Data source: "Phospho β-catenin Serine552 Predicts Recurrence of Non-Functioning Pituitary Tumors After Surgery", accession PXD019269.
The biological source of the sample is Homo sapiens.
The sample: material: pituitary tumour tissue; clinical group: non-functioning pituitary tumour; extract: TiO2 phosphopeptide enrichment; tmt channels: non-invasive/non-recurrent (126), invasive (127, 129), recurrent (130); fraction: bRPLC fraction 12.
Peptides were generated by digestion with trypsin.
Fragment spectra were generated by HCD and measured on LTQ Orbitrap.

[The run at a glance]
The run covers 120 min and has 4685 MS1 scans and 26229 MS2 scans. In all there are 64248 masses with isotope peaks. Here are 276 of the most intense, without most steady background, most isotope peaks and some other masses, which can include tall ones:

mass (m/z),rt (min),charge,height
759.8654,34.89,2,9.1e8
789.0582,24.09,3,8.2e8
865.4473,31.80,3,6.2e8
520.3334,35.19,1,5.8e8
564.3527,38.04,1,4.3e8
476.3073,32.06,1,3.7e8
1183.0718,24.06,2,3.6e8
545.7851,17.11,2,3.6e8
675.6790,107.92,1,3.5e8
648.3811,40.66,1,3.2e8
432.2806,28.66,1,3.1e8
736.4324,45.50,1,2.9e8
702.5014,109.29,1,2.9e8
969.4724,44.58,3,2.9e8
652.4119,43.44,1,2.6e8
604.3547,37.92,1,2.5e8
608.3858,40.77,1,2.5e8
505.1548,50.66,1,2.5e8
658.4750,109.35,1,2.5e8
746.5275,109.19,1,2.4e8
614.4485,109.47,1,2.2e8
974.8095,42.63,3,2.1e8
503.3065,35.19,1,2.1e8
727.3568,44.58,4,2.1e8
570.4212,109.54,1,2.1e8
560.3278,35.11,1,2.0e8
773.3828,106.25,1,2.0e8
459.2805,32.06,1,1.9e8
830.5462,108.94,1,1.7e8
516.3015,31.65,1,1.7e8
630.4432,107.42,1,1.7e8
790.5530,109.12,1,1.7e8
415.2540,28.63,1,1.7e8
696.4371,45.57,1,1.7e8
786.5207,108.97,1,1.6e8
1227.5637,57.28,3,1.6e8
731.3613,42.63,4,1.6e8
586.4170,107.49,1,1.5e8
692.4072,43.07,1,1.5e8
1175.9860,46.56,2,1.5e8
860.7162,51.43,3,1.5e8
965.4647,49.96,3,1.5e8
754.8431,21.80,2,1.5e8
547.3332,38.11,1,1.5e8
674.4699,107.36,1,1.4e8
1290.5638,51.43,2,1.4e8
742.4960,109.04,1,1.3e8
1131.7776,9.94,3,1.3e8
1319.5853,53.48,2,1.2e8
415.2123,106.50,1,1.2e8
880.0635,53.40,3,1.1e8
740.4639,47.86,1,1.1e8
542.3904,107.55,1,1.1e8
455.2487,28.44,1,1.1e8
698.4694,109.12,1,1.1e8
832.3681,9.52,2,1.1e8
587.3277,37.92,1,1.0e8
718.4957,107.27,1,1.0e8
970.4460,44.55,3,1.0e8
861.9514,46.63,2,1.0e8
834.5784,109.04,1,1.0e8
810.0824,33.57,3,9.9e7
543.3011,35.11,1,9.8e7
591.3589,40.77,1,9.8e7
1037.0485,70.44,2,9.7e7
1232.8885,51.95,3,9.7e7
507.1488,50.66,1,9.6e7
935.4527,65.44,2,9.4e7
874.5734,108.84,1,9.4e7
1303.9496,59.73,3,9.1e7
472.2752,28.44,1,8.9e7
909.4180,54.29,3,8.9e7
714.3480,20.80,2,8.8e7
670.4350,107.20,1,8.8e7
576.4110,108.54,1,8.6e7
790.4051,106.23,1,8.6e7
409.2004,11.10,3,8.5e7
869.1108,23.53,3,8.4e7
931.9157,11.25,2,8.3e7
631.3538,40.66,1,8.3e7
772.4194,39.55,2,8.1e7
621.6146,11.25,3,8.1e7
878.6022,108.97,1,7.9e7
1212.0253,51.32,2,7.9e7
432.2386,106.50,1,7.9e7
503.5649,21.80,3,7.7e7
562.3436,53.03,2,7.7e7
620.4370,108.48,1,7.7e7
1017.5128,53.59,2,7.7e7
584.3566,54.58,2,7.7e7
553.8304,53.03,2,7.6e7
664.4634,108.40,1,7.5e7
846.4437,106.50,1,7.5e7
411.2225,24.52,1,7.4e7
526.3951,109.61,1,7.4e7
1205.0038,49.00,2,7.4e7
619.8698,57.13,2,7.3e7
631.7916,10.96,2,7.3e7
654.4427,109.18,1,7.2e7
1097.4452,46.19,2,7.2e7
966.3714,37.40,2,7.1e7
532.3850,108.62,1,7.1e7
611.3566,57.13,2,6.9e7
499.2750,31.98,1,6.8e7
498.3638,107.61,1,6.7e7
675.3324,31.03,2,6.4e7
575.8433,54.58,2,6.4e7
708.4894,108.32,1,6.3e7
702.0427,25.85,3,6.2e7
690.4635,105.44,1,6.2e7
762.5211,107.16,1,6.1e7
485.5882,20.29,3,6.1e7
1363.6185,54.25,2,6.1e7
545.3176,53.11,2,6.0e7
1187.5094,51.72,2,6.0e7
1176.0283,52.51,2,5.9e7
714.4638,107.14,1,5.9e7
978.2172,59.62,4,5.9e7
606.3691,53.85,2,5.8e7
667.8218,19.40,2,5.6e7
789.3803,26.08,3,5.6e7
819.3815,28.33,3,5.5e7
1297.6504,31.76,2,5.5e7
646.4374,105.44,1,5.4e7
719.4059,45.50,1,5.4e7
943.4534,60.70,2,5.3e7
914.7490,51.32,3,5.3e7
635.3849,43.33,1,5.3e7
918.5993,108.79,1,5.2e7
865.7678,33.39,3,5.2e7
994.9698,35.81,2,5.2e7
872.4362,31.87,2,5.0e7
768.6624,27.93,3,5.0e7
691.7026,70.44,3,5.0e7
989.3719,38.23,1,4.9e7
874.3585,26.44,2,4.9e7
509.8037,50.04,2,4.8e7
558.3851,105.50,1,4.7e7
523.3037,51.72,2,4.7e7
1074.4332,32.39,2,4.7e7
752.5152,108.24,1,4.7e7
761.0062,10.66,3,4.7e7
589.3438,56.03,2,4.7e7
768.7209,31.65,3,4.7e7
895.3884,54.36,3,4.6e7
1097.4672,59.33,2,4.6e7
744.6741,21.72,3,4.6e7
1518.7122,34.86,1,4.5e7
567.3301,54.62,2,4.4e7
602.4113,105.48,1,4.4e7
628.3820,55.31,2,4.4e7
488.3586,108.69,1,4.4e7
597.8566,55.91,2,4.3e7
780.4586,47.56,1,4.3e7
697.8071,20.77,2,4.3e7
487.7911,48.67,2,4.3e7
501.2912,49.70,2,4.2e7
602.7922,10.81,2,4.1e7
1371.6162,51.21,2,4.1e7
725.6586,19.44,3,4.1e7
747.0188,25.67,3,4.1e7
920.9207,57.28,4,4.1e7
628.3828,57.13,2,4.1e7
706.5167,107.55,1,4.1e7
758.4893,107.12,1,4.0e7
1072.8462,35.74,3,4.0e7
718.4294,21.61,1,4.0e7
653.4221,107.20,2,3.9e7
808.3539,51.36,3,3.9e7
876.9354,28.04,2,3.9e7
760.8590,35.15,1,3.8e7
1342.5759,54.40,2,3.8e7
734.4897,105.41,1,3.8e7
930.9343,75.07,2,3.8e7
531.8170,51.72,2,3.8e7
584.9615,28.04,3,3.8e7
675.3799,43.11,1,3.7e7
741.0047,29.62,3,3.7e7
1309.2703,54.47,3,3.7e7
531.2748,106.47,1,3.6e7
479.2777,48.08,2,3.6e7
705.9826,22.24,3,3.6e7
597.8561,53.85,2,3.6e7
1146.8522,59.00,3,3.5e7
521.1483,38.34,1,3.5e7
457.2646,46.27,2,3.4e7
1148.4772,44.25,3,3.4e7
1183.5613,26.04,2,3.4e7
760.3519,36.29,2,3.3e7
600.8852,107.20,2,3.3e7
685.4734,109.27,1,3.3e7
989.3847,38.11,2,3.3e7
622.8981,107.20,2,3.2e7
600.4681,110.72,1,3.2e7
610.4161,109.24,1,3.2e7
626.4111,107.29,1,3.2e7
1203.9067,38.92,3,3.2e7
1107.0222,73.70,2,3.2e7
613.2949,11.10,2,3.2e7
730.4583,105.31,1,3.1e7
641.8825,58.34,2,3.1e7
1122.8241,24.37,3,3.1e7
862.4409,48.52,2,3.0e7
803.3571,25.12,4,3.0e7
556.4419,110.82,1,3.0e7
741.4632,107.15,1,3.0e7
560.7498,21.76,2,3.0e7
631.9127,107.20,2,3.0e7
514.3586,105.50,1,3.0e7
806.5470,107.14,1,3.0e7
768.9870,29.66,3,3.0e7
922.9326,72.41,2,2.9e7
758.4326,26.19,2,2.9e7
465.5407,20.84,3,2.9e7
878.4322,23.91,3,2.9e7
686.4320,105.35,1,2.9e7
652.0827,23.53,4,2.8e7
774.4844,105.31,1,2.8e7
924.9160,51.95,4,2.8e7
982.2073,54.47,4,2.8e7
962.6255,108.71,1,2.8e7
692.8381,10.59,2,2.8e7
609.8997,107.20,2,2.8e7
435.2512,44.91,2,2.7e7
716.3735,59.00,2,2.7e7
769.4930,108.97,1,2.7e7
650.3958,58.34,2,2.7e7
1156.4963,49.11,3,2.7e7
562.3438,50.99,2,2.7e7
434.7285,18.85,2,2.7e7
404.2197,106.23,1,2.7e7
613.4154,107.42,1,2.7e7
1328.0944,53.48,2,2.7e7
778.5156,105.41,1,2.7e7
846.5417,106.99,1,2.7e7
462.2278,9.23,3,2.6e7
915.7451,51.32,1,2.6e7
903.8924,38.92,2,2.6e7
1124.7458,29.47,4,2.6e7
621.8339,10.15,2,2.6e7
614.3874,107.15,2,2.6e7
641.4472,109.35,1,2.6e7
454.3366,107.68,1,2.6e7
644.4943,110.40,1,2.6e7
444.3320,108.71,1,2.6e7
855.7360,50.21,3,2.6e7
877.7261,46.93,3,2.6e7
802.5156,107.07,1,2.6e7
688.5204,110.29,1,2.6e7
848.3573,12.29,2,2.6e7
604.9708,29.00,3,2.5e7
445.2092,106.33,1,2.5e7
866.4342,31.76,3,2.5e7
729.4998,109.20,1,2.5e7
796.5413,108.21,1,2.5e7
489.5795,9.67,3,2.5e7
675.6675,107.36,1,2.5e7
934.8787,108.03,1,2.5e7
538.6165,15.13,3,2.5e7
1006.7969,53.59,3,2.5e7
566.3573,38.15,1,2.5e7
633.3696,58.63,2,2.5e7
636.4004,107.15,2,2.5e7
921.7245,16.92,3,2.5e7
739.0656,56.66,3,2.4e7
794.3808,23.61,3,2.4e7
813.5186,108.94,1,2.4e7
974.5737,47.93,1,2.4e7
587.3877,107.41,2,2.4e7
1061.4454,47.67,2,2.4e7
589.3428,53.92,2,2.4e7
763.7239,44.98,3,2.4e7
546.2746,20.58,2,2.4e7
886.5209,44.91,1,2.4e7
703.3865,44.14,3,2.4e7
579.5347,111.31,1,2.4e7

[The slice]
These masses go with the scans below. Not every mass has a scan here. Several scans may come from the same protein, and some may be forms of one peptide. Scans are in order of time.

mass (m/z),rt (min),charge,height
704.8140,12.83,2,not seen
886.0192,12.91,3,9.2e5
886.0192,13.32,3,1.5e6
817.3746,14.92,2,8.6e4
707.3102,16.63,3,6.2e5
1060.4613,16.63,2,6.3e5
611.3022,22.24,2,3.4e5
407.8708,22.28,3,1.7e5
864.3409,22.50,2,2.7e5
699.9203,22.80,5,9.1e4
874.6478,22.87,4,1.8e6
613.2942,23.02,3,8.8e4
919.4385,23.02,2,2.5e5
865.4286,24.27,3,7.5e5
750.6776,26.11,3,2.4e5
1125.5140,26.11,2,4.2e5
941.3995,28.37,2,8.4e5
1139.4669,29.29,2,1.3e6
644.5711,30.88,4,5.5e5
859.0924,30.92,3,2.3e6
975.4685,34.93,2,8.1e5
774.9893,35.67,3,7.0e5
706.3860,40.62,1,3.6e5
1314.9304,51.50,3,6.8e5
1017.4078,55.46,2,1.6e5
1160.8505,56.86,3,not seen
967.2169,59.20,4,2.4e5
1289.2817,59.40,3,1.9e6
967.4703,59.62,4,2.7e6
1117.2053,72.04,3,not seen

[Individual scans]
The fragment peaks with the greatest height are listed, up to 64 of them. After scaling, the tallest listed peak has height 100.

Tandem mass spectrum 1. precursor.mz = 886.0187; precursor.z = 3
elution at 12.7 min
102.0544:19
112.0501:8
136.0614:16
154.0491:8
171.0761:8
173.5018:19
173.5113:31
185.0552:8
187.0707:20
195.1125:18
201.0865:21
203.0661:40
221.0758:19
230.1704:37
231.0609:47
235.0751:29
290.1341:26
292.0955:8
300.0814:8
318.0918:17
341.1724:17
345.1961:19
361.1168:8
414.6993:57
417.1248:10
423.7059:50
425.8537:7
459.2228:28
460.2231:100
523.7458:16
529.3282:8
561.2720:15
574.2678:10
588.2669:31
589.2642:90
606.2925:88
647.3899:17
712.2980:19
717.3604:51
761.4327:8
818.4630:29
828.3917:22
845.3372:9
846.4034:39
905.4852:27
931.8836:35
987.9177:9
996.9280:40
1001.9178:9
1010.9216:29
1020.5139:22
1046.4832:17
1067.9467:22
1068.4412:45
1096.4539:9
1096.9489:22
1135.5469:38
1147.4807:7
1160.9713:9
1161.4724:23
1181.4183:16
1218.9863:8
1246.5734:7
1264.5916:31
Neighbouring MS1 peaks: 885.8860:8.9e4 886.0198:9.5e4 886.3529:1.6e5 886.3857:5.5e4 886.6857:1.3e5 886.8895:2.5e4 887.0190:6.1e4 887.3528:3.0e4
Best match: DDEK[+229.1629]EAEEGEDDRDSANGEDDS
Match probability: 99%
Lower-ranked matches: nothing close
Peak annotations: 102.0544: E immonium, 203.0661: a2, 221.0758: y2, 230.1704: intact tag, 231.0609: b2, 318.0918: y3-H2O, 414.6993: b5-H2O 2+, 417.1248: int GEDD, 423.7059: b5 2+, 459.2228: b6 2+, 523.7458: b7 2+, 588.2669: b8 2+, 717.3604: b4, 828.3917: b5-H2O, 846.4034: b5, 931.8836: b14 2+, 1001.9178: b16-H2O 2+, 1010.9216: b16 2+, 1046.4832: b7, 1067.9467: b17 2+, 1068.4412: b17 2+ M+1, 1096.4539: b18 2+, 1096.9489: b18 2+ M+1, 1160.9713: b19 2+, 1161.4724: b19 2+ M+1

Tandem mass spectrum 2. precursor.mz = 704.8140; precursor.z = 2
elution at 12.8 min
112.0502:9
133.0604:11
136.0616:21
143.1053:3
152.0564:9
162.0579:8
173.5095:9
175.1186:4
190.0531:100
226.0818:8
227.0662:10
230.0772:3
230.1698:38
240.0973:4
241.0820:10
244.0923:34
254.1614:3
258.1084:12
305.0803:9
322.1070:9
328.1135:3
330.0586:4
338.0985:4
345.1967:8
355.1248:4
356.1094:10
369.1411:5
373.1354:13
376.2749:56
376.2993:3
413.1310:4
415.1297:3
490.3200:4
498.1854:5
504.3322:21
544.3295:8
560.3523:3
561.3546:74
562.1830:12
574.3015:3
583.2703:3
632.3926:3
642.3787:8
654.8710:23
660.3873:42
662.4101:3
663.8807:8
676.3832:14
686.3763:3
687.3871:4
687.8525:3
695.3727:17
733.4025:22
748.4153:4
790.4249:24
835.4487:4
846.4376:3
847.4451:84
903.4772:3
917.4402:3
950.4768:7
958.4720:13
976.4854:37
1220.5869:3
Best match: [+42.0106]-M[+15.9949]DQEGGGDGQK[+229.1629]
Match probability: 99%
Lower-ranked matches: nothing close
Peak annotations: 162.0579: a1, 190.0531: b1, 230.0772: int GGD, 230.1698: intact tag, 240.0973: int QE-H2O, 241.0820: b2-CH4SO, 244.0923: int DQ, 258.1084: int QE, 305.0803: b2, 355.1248: int DQE-H2O, 369.1411: b3-CH4SO, 373.1354: int DQE, 376.2749: y1, 415.1297: b3-H2O, 498.1854: b4-CH4SO, 504.3322: y2, 544.3295: y3-NH3, 561.3546: y3, 562.1830: b4, 676.3832: y4, 733.4025: y5, 790.4249: y6, 847.4451: y7, 958.4720: y8-H2O, 976.4854: y8

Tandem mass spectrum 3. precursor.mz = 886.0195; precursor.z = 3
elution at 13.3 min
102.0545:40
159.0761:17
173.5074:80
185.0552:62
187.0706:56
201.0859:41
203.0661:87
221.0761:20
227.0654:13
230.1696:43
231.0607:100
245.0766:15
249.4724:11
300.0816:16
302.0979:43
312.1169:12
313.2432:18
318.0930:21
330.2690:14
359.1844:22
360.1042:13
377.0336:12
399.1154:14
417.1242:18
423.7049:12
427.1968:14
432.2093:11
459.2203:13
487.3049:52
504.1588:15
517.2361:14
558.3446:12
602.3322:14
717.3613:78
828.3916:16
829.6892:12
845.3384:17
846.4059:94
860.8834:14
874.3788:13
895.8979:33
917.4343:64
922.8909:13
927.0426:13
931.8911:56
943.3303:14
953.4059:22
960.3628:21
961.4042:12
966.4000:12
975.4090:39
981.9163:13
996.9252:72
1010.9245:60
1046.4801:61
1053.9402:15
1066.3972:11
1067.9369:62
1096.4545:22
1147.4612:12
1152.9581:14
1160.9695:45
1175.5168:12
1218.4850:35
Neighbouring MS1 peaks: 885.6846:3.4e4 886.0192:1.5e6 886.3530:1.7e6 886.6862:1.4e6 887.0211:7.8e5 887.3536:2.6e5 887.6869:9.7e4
The same precursor as scan 1. Shared peaks include that scan's b6 2+, b7, b14 2+, b16 2+, b17 2+, b18 2+, b19 2+ and y2.
Best match: DDEK[+229.1629]EAEEGEDDRDSANGEDDS
Match probability: 99%
Lower-ranked matches: nothing close
Peak annotations: 102.0545: E immonium, 159.0761: int SA, 187.0706: int EG, 201.0859: int EA, 203.0661: a2, 221.0761: y2, 227.0654: int DE-H2O, 230.1696: intact tag, 231.0607: b2, 245.0766: int DE, 302.0979: int GED, 318.0930: y3-H2O, 359.1844: b4 2+, 360.1042: b3, 417.1242: int GEDD, 423.7049: b5 2+, 459.2203: b6 2+, 487.3049: int EK[+229.1629], 504.1588: y5-H2O, 558.3446: int K[+229.1629]EA, 602.3322: int DEK[+229.1629], 717.3613: b4, 828.3916: b5-H2O, 846.4059: b5, 874.3788: b13 2+, 917.4343: b6, 922.8909: b14-H2O 2+, 931.8911: b14 2+, 966.4000: b15-H2O 2+, 975.4090: b15 2+, 1010.9245: b16 2+, 1046.4801: b7, 1067.9369: b17 2+, 1096.4545: b18 2+, 1160.9695: b19 2+, 1175.5168: b8, 1218.4850: b20 2+

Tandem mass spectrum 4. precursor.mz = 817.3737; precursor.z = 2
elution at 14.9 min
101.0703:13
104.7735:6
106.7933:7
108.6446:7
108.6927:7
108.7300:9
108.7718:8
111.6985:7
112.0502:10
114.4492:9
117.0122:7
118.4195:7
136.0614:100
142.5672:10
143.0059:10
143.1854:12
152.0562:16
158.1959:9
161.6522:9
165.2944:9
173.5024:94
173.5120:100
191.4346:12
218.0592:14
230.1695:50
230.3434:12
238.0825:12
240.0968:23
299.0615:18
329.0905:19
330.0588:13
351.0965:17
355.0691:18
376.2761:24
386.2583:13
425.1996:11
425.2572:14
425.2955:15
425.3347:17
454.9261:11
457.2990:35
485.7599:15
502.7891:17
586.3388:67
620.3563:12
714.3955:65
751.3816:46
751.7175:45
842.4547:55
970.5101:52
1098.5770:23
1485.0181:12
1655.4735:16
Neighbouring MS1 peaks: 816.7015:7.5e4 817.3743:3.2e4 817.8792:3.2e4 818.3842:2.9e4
Best match: [+229.1629]-GVAEQQQQQGC[+57.0215]GD
Match probability: 99%
Lower-ranked matches: nothing close
Peak annotations: 101.0703: Q immonium, 230.1695: intact tag, 351.0965: y3, 386.2583: b2, 457.2990: b3, 586.3388: b4, 714.3955: b5, 842.4547: b6, 970.5101: b7, 1098.5770: b8

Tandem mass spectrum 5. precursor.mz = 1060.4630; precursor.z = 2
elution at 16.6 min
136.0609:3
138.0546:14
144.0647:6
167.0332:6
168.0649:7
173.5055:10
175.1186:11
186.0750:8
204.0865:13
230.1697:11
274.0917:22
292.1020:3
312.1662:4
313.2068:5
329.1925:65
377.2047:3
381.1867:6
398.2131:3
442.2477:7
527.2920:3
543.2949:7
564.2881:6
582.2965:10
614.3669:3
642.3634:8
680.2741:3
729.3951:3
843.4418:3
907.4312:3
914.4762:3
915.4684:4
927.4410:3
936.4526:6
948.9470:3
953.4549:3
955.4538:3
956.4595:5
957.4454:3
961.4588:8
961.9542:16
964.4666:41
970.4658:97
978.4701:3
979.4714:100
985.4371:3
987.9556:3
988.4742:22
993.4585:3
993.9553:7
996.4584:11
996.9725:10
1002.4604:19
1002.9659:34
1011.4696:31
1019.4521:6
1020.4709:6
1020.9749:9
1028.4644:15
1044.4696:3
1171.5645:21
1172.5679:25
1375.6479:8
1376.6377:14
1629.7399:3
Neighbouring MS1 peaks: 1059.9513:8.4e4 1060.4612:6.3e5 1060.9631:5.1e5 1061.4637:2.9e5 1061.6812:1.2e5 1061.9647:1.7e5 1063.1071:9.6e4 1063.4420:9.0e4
Best match: [+229.1629]-M[+15.9949]ETVSNASSSSNPSS[+79.9663]PGR
Match probability: 90%
Lower-ranked matches: nothing close
Peak annotations: 175.1186: y1, 230.1697: intact tag, 312.1662: y3-NH3, 329.1925: y3, 377.2047: b1, 398.2131: y4-H3PO4, 442.2477: b2-CH4SO, 543.2949: b3-CH4SO, 582.2965: y6-H3PO4, 642.3634: b4-CH4SO, 680.2741: y6, 729.3951: b5-CH4SO, 843.4418: b6-CH4SO, 907.4312: b6, 914.4762: b7-CH4SO, 978.4701: b7, 1011.4696: precursor-H3PO4 2+, 1028.4644: precursor-CH4SO 2+, 1044.4696: y11-H3PO4, 1376.6377: b12-CH4SO

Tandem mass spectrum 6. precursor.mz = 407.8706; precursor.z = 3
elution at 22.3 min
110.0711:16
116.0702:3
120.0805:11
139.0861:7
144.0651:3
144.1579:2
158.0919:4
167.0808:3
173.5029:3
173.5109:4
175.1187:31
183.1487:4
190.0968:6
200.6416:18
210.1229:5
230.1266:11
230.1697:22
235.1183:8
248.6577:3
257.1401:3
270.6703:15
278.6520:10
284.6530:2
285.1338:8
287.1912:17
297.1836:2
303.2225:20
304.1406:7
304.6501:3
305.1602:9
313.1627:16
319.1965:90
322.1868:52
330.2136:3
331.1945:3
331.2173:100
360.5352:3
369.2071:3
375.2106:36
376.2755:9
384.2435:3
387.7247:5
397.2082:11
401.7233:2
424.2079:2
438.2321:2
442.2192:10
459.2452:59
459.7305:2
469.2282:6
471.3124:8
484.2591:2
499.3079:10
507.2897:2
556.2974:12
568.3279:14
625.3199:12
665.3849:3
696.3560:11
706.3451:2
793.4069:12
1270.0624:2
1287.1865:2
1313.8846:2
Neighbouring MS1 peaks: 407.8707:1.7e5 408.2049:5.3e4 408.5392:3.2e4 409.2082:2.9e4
Best match: [+229.1629]-TPAS[+79.9663]PHFR
Match probability: 99%
Lower-ranked matches: nothing close
Peak annotations: 110.0711: H immonium, 120.0805: F immonium, 158.0919: y1-NH3, 175.1187: y1, 230.1266: y3 2+, 230.1697: intact tag, 235.1183: int PH, 257.1401: int HF-CO, 278.6520: y4 2+, 285.1338: int HF, 303.2225: a1, 305.1602: y2-NH3, 313.1627: y5-H3PO4 2+, 322.1868: y2, 331.2173: b1, 375.2106: precursor-H3PO4 3+, 397.2082: y7-H3PO4 2+, 401.7233: b6-H3PO4 2+, 442.2192: y3-NH3, 459.2452: y3, 471.3124: a3, 499.3079: b3, 556.2974: y4, 568.3279: b4-H3PO4, 625.3199: y5-H3PO4, 665.3849: b5-H3PO4, 696.3560: y6-H3PO4, 793.4069: y7-H3PO4

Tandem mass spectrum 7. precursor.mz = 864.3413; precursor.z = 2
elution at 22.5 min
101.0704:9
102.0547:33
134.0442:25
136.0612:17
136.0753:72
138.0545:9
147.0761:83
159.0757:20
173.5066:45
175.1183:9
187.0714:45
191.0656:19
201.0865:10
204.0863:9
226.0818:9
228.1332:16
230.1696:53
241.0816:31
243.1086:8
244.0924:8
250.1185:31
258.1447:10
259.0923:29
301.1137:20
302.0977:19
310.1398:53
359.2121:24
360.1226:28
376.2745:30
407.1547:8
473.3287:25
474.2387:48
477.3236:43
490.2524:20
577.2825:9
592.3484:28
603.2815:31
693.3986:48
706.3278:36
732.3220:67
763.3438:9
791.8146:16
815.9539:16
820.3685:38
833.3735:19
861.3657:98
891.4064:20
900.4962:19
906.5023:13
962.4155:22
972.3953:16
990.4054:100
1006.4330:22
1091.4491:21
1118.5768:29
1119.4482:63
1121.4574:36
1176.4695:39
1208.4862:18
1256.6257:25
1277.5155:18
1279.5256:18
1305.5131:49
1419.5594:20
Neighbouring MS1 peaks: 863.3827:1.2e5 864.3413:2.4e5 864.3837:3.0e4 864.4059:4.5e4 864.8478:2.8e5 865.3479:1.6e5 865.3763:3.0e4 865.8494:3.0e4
Best match: [+229.1629]-MESEGGADDSAEEGD
Match probability: 99%
Lower-ranked matches: nothing close
Peak annotations: 102.0547: E immonium, 134.0442: y1, 191.0656: y2, 230.1696: intact tag, 302.0977: y3-H2O, 490.2524: b2, 577.2825: b3, 706.3278: b4, 763.3438: b5, 820.3685: b6, 891.4064: b7, 1006.4330: b8, 1121.4574: b9, 1208.4862: b10, 1279.5256: b11

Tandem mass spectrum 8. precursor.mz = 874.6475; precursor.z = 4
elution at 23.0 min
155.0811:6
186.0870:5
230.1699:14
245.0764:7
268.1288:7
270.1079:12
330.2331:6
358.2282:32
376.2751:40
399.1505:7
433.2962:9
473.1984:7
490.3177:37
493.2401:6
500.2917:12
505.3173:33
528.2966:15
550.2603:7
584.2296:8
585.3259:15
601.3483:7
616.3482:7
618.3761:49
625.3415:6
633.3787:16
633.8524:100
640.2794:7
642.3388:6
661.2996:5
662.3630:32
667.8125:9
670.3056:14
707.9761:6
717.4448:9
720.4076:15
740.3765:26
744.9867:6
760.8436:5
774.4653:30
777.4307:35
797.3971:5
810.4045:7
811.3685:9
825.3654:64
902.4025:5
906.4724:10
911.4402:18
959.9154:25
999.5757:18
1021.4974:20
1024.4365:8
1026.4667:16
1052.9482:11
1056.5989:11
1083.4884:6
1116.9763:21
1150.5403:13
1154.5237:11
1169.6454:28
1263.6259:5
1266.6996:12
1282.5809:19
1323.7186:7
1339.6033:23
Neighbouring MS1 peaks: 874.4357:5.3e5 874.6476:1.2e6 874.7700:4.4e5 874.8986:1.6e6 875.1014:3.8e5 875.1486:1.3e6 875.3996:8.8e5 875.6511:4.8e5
Best match: TEC[+57.0215]EGK[+229.1629]REDEGEPGDEGQLEDEGSQEK[+229.1629]
Match probability: 99%
Lower-ranked matches: nothing close
Peak annotations: 230.1699: intact tag, 270.1079: int PGD, 376.2751: y1, 399.1505: int EPGD, 505.3173: y2, 584.2296: int PGDEGQ, 616.3482: y3-NH3, 633.3787: y3, 640.2794: b15 3+, 667.8125: b9 2+, 720.4076: y4, 744.9867: b18 3+, 760.8436: b11 2+, 777.4307: y5, 825.3654: b12 2+, 902.4025: b14 2+, 906.4724: y6, 959.9154: b15 2+, 1021.4974: y7, 1024.4365: b16 2+, 1052.9482: b17 2+, 1116.9763: b18 2+, 1150.5403: y8, 1263.6259: y9

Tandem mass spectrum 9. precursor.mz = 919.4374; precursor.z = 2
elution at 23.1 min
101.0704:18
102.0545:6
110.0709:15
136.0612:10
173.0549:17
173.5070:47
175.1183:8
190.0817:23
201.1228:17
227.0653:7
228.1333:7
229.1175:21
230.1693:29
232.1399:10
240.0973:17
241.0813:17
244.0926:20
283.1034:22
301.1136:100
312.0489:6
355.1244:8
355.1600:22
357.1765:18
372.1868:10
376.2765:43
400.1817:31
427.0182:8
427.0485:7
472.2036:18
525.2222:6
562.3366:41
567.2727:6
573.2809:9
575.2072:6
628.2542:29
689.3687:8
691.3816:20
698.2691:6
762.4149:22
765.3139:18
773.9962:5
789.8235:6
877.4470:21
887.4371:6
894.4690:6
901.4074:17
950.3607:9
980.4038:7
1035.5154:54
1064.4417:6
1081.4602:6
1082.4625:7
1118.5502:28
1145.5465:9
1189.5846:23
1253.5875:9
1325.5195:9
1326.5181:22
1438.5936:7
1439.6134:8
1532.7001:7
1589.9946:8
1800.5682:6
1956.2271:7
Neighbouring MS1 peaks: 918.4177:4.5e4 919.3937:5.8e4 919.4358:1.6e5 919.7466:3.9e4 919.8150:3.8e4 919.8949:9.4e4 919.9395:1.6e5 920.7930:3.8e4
Best match: VEQDLAM[+15.9949]GTDAEGEK[+229.1629]
Match probability: 99%
Lower-ranked matches: nothing close
Peak annotations: 101.0704: Q immonium, 102.0545: E immonium, 201.1228: a2, 229.1175: b2, 230.1693: intact tag, 357.1765: b3, 376.2765: y1, 472.2036: b4, 562.3366: y3, 567.2727: b5-H2O, 691.3816: y4, 762.4149: y5, 877.4470: y6, 887.4371: precursor-CH4SO 2+, 1035.5154: y8, 1118.5502: y9-CH4SO, 1189.5846: y10-CH4SO, 1253.5875: y10

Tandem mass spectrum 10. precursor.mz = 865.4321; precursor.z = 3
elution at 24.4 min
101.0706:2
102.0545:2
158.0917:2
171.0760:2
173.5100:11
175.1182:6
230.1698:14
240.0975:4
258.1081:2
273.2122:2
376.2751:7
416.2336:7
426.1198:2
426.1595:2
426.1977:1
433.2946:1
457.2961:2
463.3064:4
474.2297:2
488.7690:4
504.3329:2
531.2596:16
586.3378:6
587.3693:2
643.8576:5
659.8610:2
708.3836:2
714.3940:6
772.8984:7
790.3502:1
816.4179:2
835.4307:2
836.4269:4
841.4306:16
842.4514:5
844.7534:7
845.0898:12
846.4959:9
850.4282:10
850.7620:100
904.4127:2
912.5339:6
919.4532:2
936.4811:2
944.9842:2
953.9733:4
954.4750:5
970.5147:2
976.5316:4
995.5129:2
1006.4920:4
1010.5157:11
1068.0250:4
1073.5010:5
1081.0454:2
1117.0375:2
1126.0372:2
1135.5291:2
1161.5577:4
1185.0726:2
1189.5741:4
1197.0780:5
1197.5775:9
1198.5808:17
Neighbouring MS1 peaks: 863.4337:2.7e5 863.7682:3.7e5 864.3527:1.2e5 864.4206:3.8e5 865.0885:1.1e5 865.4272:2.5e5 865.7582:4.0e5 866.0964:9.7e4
Best match: [+229.1629]-GVAEQQQQQGC[+57.0215]GDPEVM[+15.9949]QK[+229.1629] with an M+3 precursor
Match probability: 70%
Lower-ranked matches: [+229.1629]-GVAEQQQQQGC[+57.0215]GDP[+15.9949]EVMQK[+229.1629] with an M+3 precursor 5%; another sequence or form 25%
The fragments leave the site open.
Peak annotations (first sequence): 101.0706: Q immonium, 102.0545: E immonium, 230.1698: intact tag, 376.2751: y1, 457.2961: b3, 488.7690: y6 2+, 504.3329: y2, 586.3378: b4, 587.3693: y3-CH4SO, 714.3940: b5, 842.4514: b6, 912.5339: y6-CH4SO, 970.5147: b7, 976.5316: y6

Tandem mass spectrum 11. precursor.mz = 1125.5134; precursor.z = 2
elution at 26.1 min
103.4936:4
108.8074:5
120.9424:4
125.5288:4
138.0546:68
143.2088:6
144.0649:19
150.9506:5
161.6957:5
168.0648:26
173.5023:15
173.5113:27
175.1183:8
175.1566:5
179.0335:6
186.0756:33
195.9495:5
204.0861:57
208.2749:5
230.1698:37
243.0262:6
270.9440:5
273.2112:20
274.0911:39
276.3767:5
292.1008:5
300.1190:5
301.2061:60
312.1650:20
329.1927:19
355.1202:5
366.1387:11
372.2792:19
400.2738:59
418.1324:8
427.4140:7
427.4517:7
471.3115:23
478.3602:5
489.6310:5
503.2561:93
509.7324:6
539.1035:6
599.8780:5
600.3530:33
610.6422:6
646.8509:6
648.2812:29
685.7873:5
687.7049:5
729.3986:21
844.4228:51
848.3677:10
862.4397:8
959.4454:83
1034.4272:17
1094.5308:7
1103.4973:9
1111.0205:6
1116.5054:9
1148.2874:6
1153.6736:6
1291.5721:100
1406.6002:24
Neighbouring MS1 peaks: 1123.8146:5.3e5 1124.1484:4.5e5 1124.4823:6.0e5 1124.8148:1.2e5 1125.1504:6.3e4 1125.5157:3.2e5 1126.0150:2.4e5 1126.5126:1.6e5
Best match: [+229.1629]-AVAEEDN[+0.9840]GSIGEETDSSPGR
Match probability: 99%
Lower-ranked matches: nothing close
Peak annotations: 175.1183: y1, 230.1698: intact tag, 273.2112: a1, 301.2061: b1, 312.1650: y3-NH3, 329.1927: y3, 372.2792: a2, 400.2738: b2, 471.3115: b3, 503.2561: y5, 600.3530: b4, 729.3986: b5, 844.4228: b6, 848.3677: y8, 959.4454: b7, 1034.4272: y10, 1103.4973: b9, 1116.5054: precursor-H2O 2+, 1291.5721: y13, 1406.6002: y14

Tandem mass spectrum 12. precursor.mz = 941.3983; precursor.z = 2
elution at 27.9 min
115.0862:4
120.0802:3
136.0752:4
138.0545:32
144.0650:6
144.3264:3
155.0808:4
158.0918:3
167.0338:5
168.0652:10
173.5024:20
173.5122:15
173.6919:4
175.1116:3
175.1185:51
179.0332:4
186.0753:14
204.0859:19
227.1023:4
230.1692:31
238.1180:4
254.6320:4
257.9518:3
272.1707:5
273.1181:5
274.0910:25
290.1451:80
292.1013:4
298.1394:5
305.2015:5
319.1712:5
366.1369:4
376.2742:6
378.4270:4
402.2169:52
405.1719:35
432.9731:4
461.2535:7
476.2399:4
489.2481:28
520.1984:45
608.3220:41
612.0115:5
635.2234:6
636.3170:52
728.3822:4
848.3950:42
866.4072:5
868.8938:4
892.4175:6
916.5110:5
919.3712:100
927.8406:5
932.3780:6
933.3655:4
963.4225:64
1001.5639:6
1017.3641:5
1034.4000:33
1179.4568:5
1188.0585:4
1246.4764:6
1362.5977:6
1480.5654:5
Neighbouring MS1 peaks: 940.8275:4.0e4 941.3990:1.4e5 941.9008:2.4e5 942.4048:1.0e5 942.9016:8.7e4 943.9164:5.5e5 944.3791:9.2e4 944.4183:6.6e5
Best match: [+229.1629]-GDSFPDDGVQDDDDR
Match probability: 99%
Lower-ranked matches: nothing close
Peak annotations: 120.0802: F immonium, 158.0918: y1-NH3, 175.1185: y1, 230.1692: intact tag, 273.1181: y2-NH3, 290.1451: y2, 402.2169: b2, 405.1719: y3, 461.2535: a3, 489.2481: b3, 520.1984: y4, 608.3220: a4, 635.2234: y5, 636.3170: b4, 848.3950: b6, 919.3712: y8, 963.4225: b7, 1017.3641: y9-NH3, 1034.4000: y9, 1246.4764: y11, 1362.5977: b11, 1480.5654: y13

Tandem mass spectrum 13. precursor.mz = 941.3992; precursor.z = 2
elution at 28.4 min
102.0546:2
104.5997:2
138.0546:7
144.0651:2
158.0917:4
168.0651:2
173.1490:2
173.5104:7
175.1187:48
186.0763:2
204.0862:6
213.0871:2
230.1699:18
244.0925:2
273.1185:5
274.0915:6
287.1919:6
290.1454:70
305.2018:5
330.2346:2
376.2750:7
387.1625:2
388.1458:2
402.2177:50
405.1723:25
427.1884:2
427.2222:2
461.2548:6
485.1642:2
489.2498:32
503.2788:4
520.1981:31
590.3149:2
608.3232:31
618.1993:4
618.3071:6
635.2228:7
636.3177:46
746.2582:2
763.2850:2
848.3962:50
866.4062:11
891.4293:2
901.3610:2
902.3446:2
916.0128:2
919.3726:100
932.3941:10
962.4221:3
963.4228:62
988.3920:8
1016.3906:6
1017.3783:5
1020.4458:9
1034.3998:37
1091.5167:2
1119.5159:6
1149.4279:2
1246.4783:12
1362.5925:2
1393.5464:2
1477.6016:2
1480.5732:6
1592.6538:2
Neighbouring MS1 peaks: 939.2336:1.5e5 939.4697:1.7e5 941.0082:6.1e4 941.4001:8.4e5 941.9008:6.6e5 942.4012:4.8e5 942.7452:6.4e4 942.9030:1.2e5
Same precursor as scan 12. The peaks in common include scan 12's y2, y3, y4, y5, y8, y9, y11 and y13.
Best match: [+229.1629]-GDSFPDDGVQDDDDR
Match probability: 99%
Lower-ranked matches: nothing close
Peak annotations: 158.0917: y1-NH3, 175.1187: y1, 213.0871: int PD, 230.1699: intact tag, 244.0925: int QD, 273.1185: y2-NH3, 287.1919: b1, 290.1454: y2, 387.1625: y3-H2O, 388.1458: y3-NH3, 402.2177: b2, 405.1723: y3, 461.2548: a3, 489.2498: b3, 520.1981: y4, 608.3232: a4, 618.1993: y5-NH3, 618.3071: b4-H2O, 635.2228: y5, 636.3177: b4, 746.2582: y6-NH3, 763.2850: y6, 848.3962: b6, 901.3610: y8-H2O, 902.3446: y8-NH3, 919.3726: y8, 932.3941: precursor-H2O 2+, 963.4228: b7, 1016.3906: y9-H2O, 1017.3783: y9-NH3, 1020.4458: b8, 1034.3998: y9, 1091.5167: a9, 1119.5159: b9, 1149.4279: y10, 1246.4783: y11, 1362.5925: b11, 1393.5464: y12, 1480.5732: y13, 1592.6538: b13

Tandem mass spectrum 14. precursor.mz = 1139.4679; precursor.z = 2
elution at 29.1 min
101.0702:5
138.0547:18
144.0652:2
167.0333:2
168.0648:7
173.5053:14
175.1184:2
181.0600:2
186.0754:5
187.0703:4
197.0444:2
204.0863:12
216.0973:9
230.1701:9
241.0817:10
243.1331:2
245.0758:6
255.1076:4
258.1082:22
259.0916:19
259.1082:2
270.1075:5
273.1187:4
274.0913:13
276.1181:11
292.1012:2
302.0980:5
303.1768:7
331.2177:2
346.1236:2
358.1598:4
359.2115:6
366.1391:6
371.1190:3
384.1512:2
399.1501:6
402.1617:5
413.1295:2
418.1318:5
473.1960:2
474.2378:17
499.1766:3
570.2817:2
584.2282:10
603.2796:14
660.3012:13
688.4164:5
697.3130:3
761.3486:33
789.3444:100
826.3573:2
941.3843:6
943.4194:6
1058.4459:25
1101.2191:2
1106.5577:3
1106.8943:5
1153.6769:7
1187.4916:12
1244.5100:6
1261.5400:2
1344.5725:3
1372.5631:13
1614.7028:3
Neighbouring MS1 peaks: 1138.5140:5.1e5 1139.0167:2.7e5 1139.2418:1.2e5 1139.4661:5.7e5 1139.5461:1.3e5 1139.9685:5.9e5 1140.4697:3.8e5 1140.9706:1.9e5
Best match: [+229.1629]-EDEGEPGDEGQLEDEGSQE
Match probability: 99%
Lower-ranked matches: nothing close
Peak annotations: 101.0702: Q immonium, 187.0703: int EG, 216.0973: int SQ, 230.1701: intact tag, 243.1331: int LE, 245.0758: int DE, 255.1076: int GSQ-H2O, 258.1082: y2-H2O, 259.0916: y2-NH3, 270.1075: int PGD, 273.1187: int GSQ, 276.1181: y2, 302.0980: int DEG, 331.2177: a1, 346.1236: y3-NH3, 358.1598: int LED, 359.2115: b1, 399.1501: int EPGD, 402.1617: y4-H2O, 474.2378: b2, 584.2282: int PGDEGQ, 603.2796: b3, 660.3012: b4, 761.3486: a5, 789.3444: b5, 943.4194: b7, 1058.4459: b8, 1187.4916: b9, 1244.5100: b10, 1344.5725: a11, 1372.5631: b11, 1614.7028: b13

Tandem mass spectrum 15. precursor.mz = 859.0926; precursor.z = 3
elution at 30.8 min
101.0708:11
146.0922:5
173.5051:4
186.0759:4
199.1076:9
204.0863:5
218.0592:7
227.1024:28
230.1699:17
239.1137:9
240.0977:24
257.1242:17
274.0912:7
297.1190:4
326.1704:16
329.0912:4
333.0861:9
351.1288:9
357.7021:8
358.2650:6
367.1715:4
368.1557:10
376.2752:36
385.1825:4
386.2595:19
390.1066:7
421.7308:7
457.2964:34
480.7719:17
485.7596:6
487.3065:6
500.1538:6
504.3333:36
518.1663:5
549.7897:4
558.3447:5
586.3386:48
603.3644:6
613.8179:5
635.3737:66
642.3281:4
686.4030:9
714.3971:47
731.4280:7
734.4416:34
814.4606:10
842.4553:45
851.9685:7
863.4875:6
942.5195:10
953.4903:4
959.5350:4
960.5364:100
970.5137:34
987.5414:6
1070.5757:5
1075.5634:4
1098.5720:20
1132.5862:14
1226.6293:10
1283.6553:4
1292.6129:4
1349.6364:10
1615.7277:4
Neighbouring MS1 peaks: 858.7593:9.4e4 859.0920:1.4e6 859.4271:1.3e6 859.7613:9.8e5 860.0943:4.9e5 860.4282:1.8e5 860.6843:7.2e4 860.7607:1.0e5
Against scan 4, this peptide measures about 941.52 Da heavier. Shared peaks include scan 4's b2, b3, b4, b5, b6, b7 and b8. Moved by the same mass: scan 4's y3 to 1292.6129 (y9 here).
Best match: [+229.1629]-GVAEQQQQQGC[+57.0215]GDPEVMQK[+229.1629]
Match probability: 99%
Lower-ranked matches: nothing close
Peak annotations: 101.0708: Q immonium, 199.1076: int PE-CO, 218.0592: int GC[+57.0215], 227.1024: int PE, 230.1699: intact tag, 257.1242: int QQ, 326.1704: int PEV, 333.0861: int C[+57.0215]GD, 358.2650: a2, 376.2752: y1, 385.1825: int QQQ, 386.2595: b2, 390.1066: int GC[+57.0215]GD, 457.2964: b3, 480.7719: y6 2+, 487.3065: y2-NH3, 504.3333: y2, 558.3447: a4, 586.3386: b4, 635.3737: y3, 686.4030: a5, 714.3971: b5, 734.4416: y4, 814.4606: a6, 842.4553: b6, 863.4875: y5, 942.5195: y6-H2O, 953.4903: b7-NH3, 960.5364: y6, 970.5137: b7, 1070.5757: a8, 1075.5634: y7, 1098.5720: b8, 1132.5862: y8, 1226.6293: b9, 1283.6553: b10, 1292.6129: y9, 1349.6364: y10, 1615.7277: b13

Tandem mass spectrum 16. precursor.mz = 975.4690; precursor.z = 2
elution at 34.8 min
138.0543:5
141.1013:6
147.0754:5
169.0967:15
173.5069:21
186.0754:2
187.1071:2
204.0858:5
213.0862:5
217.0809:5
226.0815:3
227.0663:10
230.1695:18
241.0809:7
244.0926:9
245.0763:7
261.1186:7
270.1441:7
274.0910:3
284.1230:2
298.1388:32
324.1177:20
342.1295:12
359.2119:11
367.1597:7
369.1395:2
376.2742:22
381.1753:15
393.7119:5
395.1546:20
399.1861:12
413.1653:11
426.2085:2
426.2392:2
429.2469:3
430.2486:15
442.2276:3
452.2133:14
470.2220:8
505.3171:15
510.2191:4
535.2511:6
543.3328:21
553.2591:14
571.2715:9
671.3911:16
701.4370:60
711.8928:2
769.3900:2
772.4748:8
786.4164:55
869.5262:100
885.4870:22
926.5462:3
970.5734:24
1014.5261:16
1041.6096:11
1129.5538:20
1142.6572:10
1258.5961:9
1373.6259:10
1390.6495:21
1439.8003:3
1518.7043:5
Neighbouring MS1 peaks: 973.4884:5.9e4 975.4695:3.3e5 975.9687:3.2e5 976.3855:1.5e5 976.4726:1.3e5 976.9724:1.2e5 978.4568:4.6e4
Best match: [+42.0106]-S[+79.9663]ETAPAETATPAPVEK[+229.1629]
Match probability: 75%
Lower-ranked matches: [+42.0106]-SET[+79.9663]APAETATPAPVEK[+229.1629] 20%
The fragments leave the site open.
Peak annotations (first sequence): 230.1695: intact tag, 241.0809: b2-H3PO4, 270.1441: int TAP, 298.1388: int PAE, 342.1295: b3-H3PO4, 376.2742: y1, 399.1861: int ETAP, 413.1653: b4-H3PO4, 470.2220: int PAETA, 505.3171: y2, 510.2191: b5-H3PO4, 571.2715: int PAETAT, 701.4370: y4, 772.4748: y5, 869.5262: y6, 970.5734: y7, 1041.6096: y8, 1142.6572: y9, 1439.8003: y12

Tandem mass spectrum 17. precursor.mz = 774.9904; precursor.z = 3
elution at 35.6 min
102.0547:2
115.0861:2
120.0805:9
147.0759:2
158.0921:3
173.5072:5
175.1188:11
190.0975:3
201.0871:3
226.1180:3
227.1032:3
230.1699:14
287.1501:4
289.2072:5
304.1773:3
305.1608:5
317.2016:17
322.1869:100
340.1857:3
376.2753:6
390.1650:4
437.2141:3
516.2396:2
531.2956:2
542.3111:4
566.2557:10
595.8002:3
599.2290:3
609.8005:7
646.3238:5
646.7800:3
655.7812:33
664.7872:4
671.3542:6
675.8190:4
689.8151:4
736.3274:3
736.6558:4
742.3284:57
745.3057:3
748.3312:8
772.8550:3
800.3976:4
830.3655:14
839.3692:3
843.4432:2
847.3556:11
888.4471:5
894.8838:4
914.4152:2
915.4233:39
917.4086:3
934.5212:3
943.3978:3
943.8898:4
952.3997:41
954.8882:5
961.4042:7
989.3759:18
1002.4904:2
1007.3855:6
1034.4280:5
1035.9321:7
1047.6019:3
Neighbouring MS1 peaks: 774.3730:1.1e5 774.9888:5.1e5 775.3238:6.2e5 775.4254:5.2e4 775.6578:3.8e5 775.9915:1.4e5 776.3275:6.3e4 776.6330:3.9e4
Best match: [+229.1629]-SPQEEDFRC[+57.0215]PS[+79.9663]DEDFR
Match probability: 99%
Lower-ranked matches: nothing close
Peak annotations: 102.0547: E immonium, 120.0805: F immonium, 158.0921: y1-NH3, 175.1188: y1, 226.1180: int PQ, 230.1699: intact tag, 289.2072: a1, 304.1773: y2-H2O, 305.1608: y2-NH3, 317.2016: b1, 322.1869: y2, 437.2141: y3, 542.3111: b3, 566.2557: y4, 599.2290: int PQEED, 609.8005: b8 2+, 655.7812: y10-H3PO4 2+, 671.3542: b4, 689.8151: b9 2+, 742.3284: precursor-H3PO4 3+, 772.8550: b11-H3PO4 2+, 800.3976: b5, 830.3655: b12-H3PO4 2+, 847.3556: y7-H3PO4, 894.8838: b13-H3PO4 2+, 915.4233: b6, 952.3997: b14-H3PO4 2+, 954.8882: y15-H3PO4 2+, 1007.3855: y8-H3PO4

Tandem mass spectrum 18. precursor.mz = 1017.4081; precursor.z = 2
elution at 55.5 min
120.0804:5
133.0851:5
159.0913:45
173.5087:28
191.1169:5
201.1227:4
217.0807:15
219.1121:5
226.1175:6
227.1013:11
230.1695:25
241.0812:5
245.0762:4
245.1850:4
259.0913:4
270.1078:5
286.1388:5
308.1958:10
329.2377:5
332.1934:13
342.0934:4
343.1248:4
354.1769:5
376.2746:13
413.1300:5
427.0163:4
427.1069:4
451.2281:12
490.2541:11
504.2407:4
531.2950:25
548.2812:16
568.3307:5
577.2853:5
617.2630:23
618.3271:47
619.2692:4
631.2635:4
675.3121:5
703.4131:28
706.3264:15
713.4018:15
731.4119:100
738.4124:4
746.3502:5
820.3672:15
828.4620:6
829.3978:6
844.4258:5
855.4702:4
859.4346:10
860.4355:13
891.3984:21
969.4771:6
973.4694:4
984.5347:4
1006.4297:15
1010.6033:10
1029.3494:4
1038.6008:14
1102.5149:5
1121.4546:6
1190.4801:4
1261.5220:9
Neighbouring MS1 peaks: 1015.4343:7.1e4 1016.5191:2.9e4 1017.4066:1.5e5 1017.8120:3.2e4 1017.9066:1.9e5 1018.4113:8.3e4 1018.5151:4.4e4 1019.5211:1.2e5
Relative to scan 7, this peptide measures about 306.13 Da heavier. The peaks in common include scan 7's b2, b3, b4, b6, b7, b8 and b9.
Best match: [+229.1629]-MESEGGADDS[+79.9663]AEEGDLL
Match probability: 99%
Lower-ranked matches: nothing close
Peak annotations: 230.1695: intact tag, 245.1850: y2, 490.2541: b2, 577.2853: b3, 675.3121: y6, 706.3264: b4, 746.3502: y7, 820.3672: b6, 891.3984: b7, 1006.4297: b8, 1121.4546: b9, 1190.4801: b10-H3PO4, 1261.5220: b11-H3PO4

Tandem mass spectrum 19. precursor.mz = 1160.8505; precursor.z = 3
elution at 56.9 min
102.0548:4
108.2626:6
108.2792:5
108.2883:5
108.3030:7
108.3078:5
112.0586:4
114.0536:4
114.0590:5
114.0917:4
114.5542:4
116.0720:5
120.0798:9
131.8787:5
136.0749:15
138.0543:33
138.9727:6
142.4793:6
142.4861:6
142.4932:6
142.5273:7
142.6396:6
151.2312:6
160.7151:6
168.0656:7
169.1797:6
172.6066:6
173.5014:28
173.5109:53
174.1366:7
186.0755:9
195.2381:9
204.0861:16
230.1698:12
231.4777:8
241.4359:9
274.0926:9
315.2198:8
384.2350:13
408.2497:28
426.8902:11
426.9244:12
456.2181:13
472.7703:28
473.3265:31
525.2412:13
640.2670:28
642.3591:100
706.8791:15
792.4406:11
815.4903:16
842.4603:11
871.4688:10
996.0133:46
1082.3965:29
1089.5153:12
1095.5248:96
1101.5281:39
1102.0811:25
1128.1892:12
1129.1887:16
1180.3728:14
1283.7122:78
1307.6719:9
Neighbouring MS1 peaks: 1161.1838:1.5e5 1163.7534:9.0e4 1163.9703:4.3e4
Best match: [+42.0106]-AARDS[+79.9663]DS[+79.9663]EEDLVSYGTGLEPLEEGERPK[+229.1629]
Match probability: 90%
Lower-ranked matches: nothing close
Peak annotations: 102.0548: E immonium, 114.0536: b1, 136.0749: Y immonium, 230.1698: intact tag, 315.2198: y3 2+, 408.2497: y5 2+, 456.2181: b4, 472.7703: y6 2+, 473.3265: y2, 525.2412: b5-H3PO4, 640.2670: b6-H3PO4, 642.3591: y9 2+, 706.8791: y10 2+, 815.4903: y5, 842.4603: y13 2+, 996.0133: y16 2+, 1102.0811: y18 2+, 1128.1892: precursor-H3PO4 3+, 1180.3728: b10-H3PO4, 1283.7122: y9

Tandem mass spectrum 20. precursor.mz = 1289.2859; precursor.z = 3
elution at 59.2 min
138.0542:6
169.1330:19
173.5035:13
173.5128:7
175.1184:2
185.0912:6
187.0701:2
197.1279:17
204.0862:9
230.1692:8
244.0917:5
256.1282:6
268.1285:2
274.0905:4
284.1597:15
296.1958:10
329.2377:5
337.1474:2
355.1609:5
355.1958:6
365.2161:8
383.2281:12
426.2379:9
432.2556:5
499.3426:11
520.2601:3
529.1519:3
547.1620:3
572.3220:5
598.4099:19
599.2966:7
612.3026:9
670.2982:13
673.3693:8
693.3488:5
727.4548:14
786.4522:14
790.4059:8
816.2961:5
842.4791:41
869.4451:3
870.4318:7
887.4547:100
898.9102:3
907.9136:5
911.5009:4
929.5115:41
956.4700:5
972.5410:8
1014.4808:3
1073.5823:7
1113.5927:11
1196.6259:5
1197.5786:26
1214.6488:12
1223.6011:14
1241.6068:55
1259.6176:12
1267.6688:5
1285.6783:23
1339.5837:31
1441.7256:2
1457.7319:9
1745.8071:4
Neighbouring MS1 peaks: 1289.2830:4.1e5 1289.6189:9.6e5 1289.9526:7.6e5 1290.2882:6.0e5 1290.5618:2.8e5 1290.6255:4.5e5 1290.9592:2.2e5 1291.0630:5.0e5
Best match: [+229.1629]-VGLVEDSPSTAGDGDDSPVVSLTVPSTS[+79.9663]PPSSSGLSR
Match probability: 95%
Lower-ranked matches: nothing close
Peak annotations: 169.1330: int PV-CO, 175.1184: y1, 185.0912: int SP, 197.1279: int PV, 230.1692: intact tag, 244.0917: int AGD, 284.1597: int SPV, 296.1958: int PVV, 329.2377: b1, 383.2281: int SPVV, 432.2556: y4, 499.3426: b3, 598.4099: b4, 670.2982: y13 2+, 693.3488: y7, 727.4548: b5, 790.4059: y8, 842.4791: b6, 869.4451: y9-H2O, 870.4318: y9-NH3, 887.4547: y9, 911.5009: b7-H2O, 929.5115: b7, 956.4700: y10-H3PO4, 1113.5927: b9, 1196.6259: b10-H2O, 1214.6488: b10, 1241.6068: y13-H3PO4, 1267.6688: b11-H2O, 1285.6783: b11, 1339.5837: y13, 1441.7256: y15-H3PO4, 1457.7319: b13

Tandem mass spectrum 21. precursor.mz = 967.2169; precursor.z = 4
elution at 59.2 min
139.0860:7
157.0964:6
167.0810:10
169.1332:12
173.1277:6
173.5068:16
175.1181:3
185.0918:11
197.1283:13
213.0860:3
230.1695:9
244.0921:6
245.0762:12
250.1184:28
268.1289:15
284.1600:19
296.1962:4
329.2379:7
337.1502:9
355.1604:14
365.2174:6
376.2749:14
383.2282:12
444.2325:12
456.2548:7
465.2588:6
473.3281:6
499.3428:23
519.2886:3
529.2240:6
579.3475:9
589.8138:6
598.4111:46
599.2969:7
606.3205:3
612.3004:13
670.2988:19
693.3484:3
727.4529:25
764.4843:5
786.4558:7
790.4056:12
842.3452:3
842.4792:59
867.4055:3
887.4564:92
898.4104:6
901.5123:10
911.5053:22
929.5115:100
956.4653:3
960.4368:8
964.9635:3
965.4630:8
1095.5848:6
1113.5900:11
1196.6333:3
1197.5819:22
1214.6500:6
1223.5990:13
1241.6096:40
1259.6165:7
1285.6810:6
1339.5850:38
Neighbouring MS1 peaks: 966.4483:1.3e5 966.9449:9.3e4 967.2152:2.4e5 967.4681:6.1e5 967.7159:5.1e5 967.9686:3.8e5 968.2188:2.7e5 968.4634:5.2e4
The same neutral mass as scan 20, at another charge and at about the same time. Shared peaks include that scan's b10, b11, y1, y7, y8, y9, y13 and y13 2+.
Best match: [+229.1629]-VGLVEDSPSTAGDGDDSPVVSLTVPSTS[+79.9663]PPSSSGLSR
Match probability: 80%
Lower-ranked matches: [+229.1629]-VGLVEDSPSTAGDGDDSPVVSLTVPS[+79.9663]TSPPSSSGLSR 5%; another sequence or form 15%
The fragments leave the site open.
Peak annotations (first sequence): 157.0964: int SP-CO, 167.0810: int SP-H2O, 169.1332: int PV-CO, 175.1181: y1, 185.0918: int SP, 197.1283: int PV, 230.1695: intact tag, 244.0921: int AGD, 245.0762: int ED, 284.1600: int SPV, 296.1962: int PVV, 329.2379: b1, 383.2282: int SPVV, 444.2325: y9 2+, 499.3428: b3, 519.2886: y5, 529.2240: int PSTAGD, 598.4111: b4, 606.3205: y6, 670.2988: y13 2+, 693.3484: y7, 727.4529: b5, 790.4056: y8, 842.4792: b6, 887.4564: y9, 901.5123: a7, 911.5053: b7-H2O, 929.5115: b7, 1095.5848: b9-H2O, 1113.5900: b9, 1196.6333: b10-H2O, 1214.6500: b10, 1241.6096: y13-H3PO4, 1285.6810: b11, 1339.5850: y13

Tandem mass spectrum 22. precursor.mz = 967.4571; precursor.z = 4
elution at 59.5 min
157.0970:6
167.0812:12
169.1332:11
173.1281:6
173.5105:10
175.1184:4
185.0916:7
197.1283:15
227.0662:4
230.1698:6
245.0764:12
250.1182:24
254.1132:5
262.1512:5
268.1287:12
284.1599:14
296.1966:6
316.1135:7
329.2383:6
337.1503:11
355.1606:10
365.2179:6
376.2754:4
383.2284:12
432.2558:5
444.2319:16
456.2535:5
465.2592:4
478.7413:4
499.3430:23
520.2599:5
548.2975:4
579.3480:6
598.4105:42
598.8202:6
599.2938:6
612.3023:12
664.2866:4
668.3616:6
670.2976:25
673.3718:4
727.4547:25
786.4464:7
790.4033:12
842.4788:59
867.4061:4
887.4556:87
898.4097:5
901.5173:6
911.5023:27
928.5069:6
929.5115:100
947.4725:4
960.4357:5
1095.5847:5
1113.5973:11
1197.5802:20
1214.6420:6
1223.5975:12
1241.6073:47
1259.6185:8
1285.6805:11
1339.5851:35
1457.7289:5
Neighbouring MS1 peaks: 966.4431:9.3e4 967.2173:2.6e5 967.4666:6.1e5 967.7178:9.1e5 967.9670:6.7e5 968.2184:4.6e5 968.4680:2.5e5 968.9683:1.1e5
Best match: [+229.1629]-VGLVEDSPSTAGDGDDSPVVSLTVPSTS[+79.9663]PPSSSGLSR with an M+1 precursor
Match probability: 80%
Lower-ranked matches: another sequence or form 20%
Peak annotations: 157.0970: int SP-CO, 167.0812: int SP-H2O, 169.1332: int PV-CO, 175.1184: y1, 185.0916: int SP, 197.1283: int PV, 227.0662: int ED-H2O, 230.1698: intact tag, 245.0764: int ED, 262.1512: y2, 284.1599: int SPV, 296.1966: int PVV, 329.2383: b1, 383.2284: int SPVV, 432.2558: y4, 444.2319: y9 2+, 478.7413: y10-H3PO4 2+, 499.3430: b3, 598.4105: b4, 670.2976: y13 2+, 727.4547: b5, 790.4033: y8, 842.4788: b6, 887.4556: y9, 901.5173: a7, 911.5023: b7-H2O, 929.5115: b7, 1095.5847: b9-H2O, 1113.5973: b9, 1214.6420: b10, 1241.6073: y13-H3PO4, 1285.6805: b11, 1339.5851: y13, 1457.7289: b13

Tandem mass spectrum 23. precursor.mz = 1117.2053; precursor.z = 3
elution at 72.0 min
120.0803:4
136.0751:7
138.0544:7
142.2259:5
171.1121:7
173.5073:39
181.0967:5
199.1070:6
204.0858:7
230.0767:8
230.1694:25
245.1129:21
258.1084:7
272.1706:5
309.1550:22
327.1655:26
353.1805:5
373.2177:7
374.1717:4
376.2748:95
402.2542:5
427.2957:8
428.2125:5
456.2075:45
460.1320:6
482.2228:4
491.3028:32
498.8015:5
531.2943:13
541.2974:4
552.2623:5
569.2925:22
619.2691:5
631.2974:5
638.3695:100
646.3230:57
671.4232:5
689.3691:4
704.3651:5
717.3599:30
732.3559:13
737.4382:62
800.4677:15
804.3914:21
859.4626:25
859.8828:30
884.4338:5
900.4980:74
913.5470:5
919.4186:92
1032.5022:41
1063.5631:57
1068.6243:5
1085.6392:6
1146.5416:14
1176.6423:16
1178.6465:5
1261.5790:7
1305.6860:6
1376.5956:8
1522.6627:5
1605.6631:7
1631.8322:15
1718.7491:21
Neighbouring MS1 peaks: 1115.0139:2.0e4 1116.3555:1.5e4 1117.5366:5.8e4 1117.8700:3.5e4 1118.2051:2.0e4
Best match: [+229.1629]-ATEDASDLNDDDNLPTQELYYVFDK[+229.1629]
Match probability: 99%
Lower-ranked matches: nothing close
Peak annotations: 120.0803: F immonium, 136.0751: Y immonium, 171.1121: int PT-CO, 181.0967: int PT-H2O, 199.1070: int PT, 230.0767: int ND, 230.1694: intact tag, 258.1084: int QE, 309.1550: int PTQ-H2O, 327.1655: int PTQ, 376.2748: y1, 402.2542: b2, 456.2075: int PTQE, 460.1320: int NDDD, 491.3028: y2, 531.2943: b3, 569.2925: int PTQEL, 638.3695: y3, 646.3230: b4, 689.3691: a5, 717.3599: b5, 732.3559: int PTQELY, 737.4382: y4, 804.3914: b6, 900.4980: y5, 919.4186: b7, 1032.5022: b8, 1063.5631: y6, 1146.5416: b9, 1176.6423: y7, 1261.5790: b10, 1305.6860: y8, 1376.5956: b11, 1605.6631: b13, 1718.7491: b14

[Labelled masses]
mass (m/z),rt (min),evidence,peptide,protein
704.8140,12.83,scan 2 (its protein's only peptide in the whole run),[+42.0106]-M[+15.9949]DQEGGGDGQK[+229.1629],SETD1A (rests on one peptide)
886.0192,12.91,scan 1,DDEK[+229.1629]EAEEGEDDRDSANGEDDS,HNRNPC
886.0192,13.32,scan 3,DDEK[+229.1629]EAEEGEDDRDSANGEDDS,HNRNPC
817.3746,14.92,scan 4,[+229.1629]-GVAEQQQQQGC[+57.0215]GD,MMRN1
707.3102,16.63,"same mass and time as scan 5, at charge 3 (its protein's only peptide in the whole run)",[+229.1629]-M[+15.9949]ETVSNASSSSNPSS[+79.9663]PGR,PDS5B (rests on one peptide)
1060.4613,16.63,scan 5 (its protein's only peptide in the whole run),[+229.1629]-M[+15.9949]ETVSNASSSSNPSS[+79.9663]PGR,PDS5B (rests on one peptide)
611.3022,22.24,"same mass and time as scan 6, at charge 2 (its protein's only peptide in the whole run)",[+229.1629]-TPAS[+79.9663]PHFR,PML (rests on one peptide)
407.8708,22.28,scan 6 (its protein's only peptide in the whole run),[+229.1629]-TPAS[+79.9663]PHFR,PML (rests on one peptide)
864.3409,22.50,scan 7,[+229.1629]-MESEGGADDSAEEGD,HNRNPC
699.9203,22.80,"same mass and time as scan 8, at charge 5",TEC[+57.0215]EGK[+229.1629]REDEGEPGDEGQLEDEGSQEK[+229.1629],TCEAL3
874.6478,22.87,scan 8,TEC[+57.0215]EGK[+229.1629]REDEGEPGDEGQLEDEGSQEK[+229.1629],TCEAL3
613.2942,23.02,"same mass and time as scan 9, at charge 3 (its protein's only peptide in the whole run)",VEQDLAM[+15.9949]GTDAEGEK[+229.1629],STXBP1 (rests on one peptide)
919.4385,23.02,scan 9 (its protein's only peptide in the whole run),VEQDLAM[+15.9949]GTDAEGEK[+229.1629],STXBP1 (rests on one peptide)
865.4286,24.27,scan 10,[+229.1629]-GVAEQQQQQGC[+57.0215]GDPEVM[+15.9949]QK[+229.1629] with an M+3 precursor (uncertain),"MMRN1, if the peptide is right"
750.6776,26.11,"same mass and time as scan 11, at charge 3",[+229.1629]-AVAEEDN[+0.9840]GSIGEETDSSPGR,STIM1
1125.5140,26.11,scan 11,[+229.1629]-AVAEEDN[+0.9840]GSIGEETDSSPGR,STIM1
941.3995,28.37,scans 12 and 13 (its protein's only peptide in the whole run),[+229.1629]-GDSFPDDGVQDDDDR,PTPRN2 (rests on one peptide)
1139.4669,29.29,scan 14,[+229.1629]-EDEGEPGDEGQLEDEGSQE,TCEAL3
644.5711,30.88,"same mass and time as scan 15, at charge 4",[+229.1629]-GVAEQQQQQGC[+57.0215]GDPEVMQK[+229.1629],MMRN1
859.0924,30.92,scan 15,[+229.1629]-GVAEQQQQQGC[+57.0215]GDPEVMQK[+229.1629],MMRN1
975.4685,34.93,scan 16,[+42.0106]-S[+79.9663]ETAPAETATPAPVEK[+229.1629] (site uncertain),H1-5
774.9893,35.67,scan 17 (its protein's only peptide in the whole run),[+229.1629]-SPQEEDFRC[+57.0215]PS[+79.9663]DEDFR,RBM12B (rests on one peptide)
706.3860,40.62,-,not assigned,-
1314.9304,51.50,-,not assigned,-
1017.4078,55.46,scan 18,[+229.1629]-MESEGGADDS[+79.9663]AEEGDLL,HNRNPC
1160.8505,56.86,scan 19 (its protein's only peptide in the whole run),[+42.0106]-AARDS[+79.9663]DS[+79.9663]EEDLVSYGTGLEPLEEGERPK[+229.1629],GPATCH1 (rests on one peptide)
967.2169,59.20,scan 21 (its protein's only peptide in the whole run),[+229.1629]-VGLVEDSPSTAGDGDDSPVVSLTVPSTS[+79.9663]PPSSSGLSR (site uncertain),PACS1 (rests on one peptide)
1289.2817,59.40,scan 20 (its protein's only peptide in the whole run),[+229.1629]-VGLVEDSPSTAGDGDDSPVVSLTVPSTS[+79.9663]PPSSSGLSR,PACS1 (rests on one peptide)
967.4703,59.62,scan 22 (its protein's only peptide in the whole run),[+229.1629]-VGLVEDSPSTAGDGDDSPVVSLTVPSTS[+79.9663]PPSSSGLSR with an M+1 precursor (uncertain),"PACS1, if the peptide is right (rests on one peptide)"
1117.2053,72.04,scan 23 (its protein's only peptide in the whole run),[+229.1629]-ATEDASDLNDDDNLPTQELYYVFDK[+229.1629],TUT4 (rests on one peptide)

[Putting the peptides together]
- Scans 1, 3, 7 and 18: 3 peptides of Heterogeneous nuclear ribonucleoproteins C1/C2 (HNRNPC, P07910). These scans cover residues 251-267 and 285-306 of its 306 residues.
- Scans 4 and 15: 2 peptides of Multimerin-1 (MMRN1, Q13201). These scans cover residues 305-323 of its 1228 residues. Scan 10 may belong here too.
- Scans 8 and 14: 2 peptides of Transcription elongation factor A protein-like 3 (TCEAL3, Q969E4). These scans cover residues 42-68 of its 200 residues.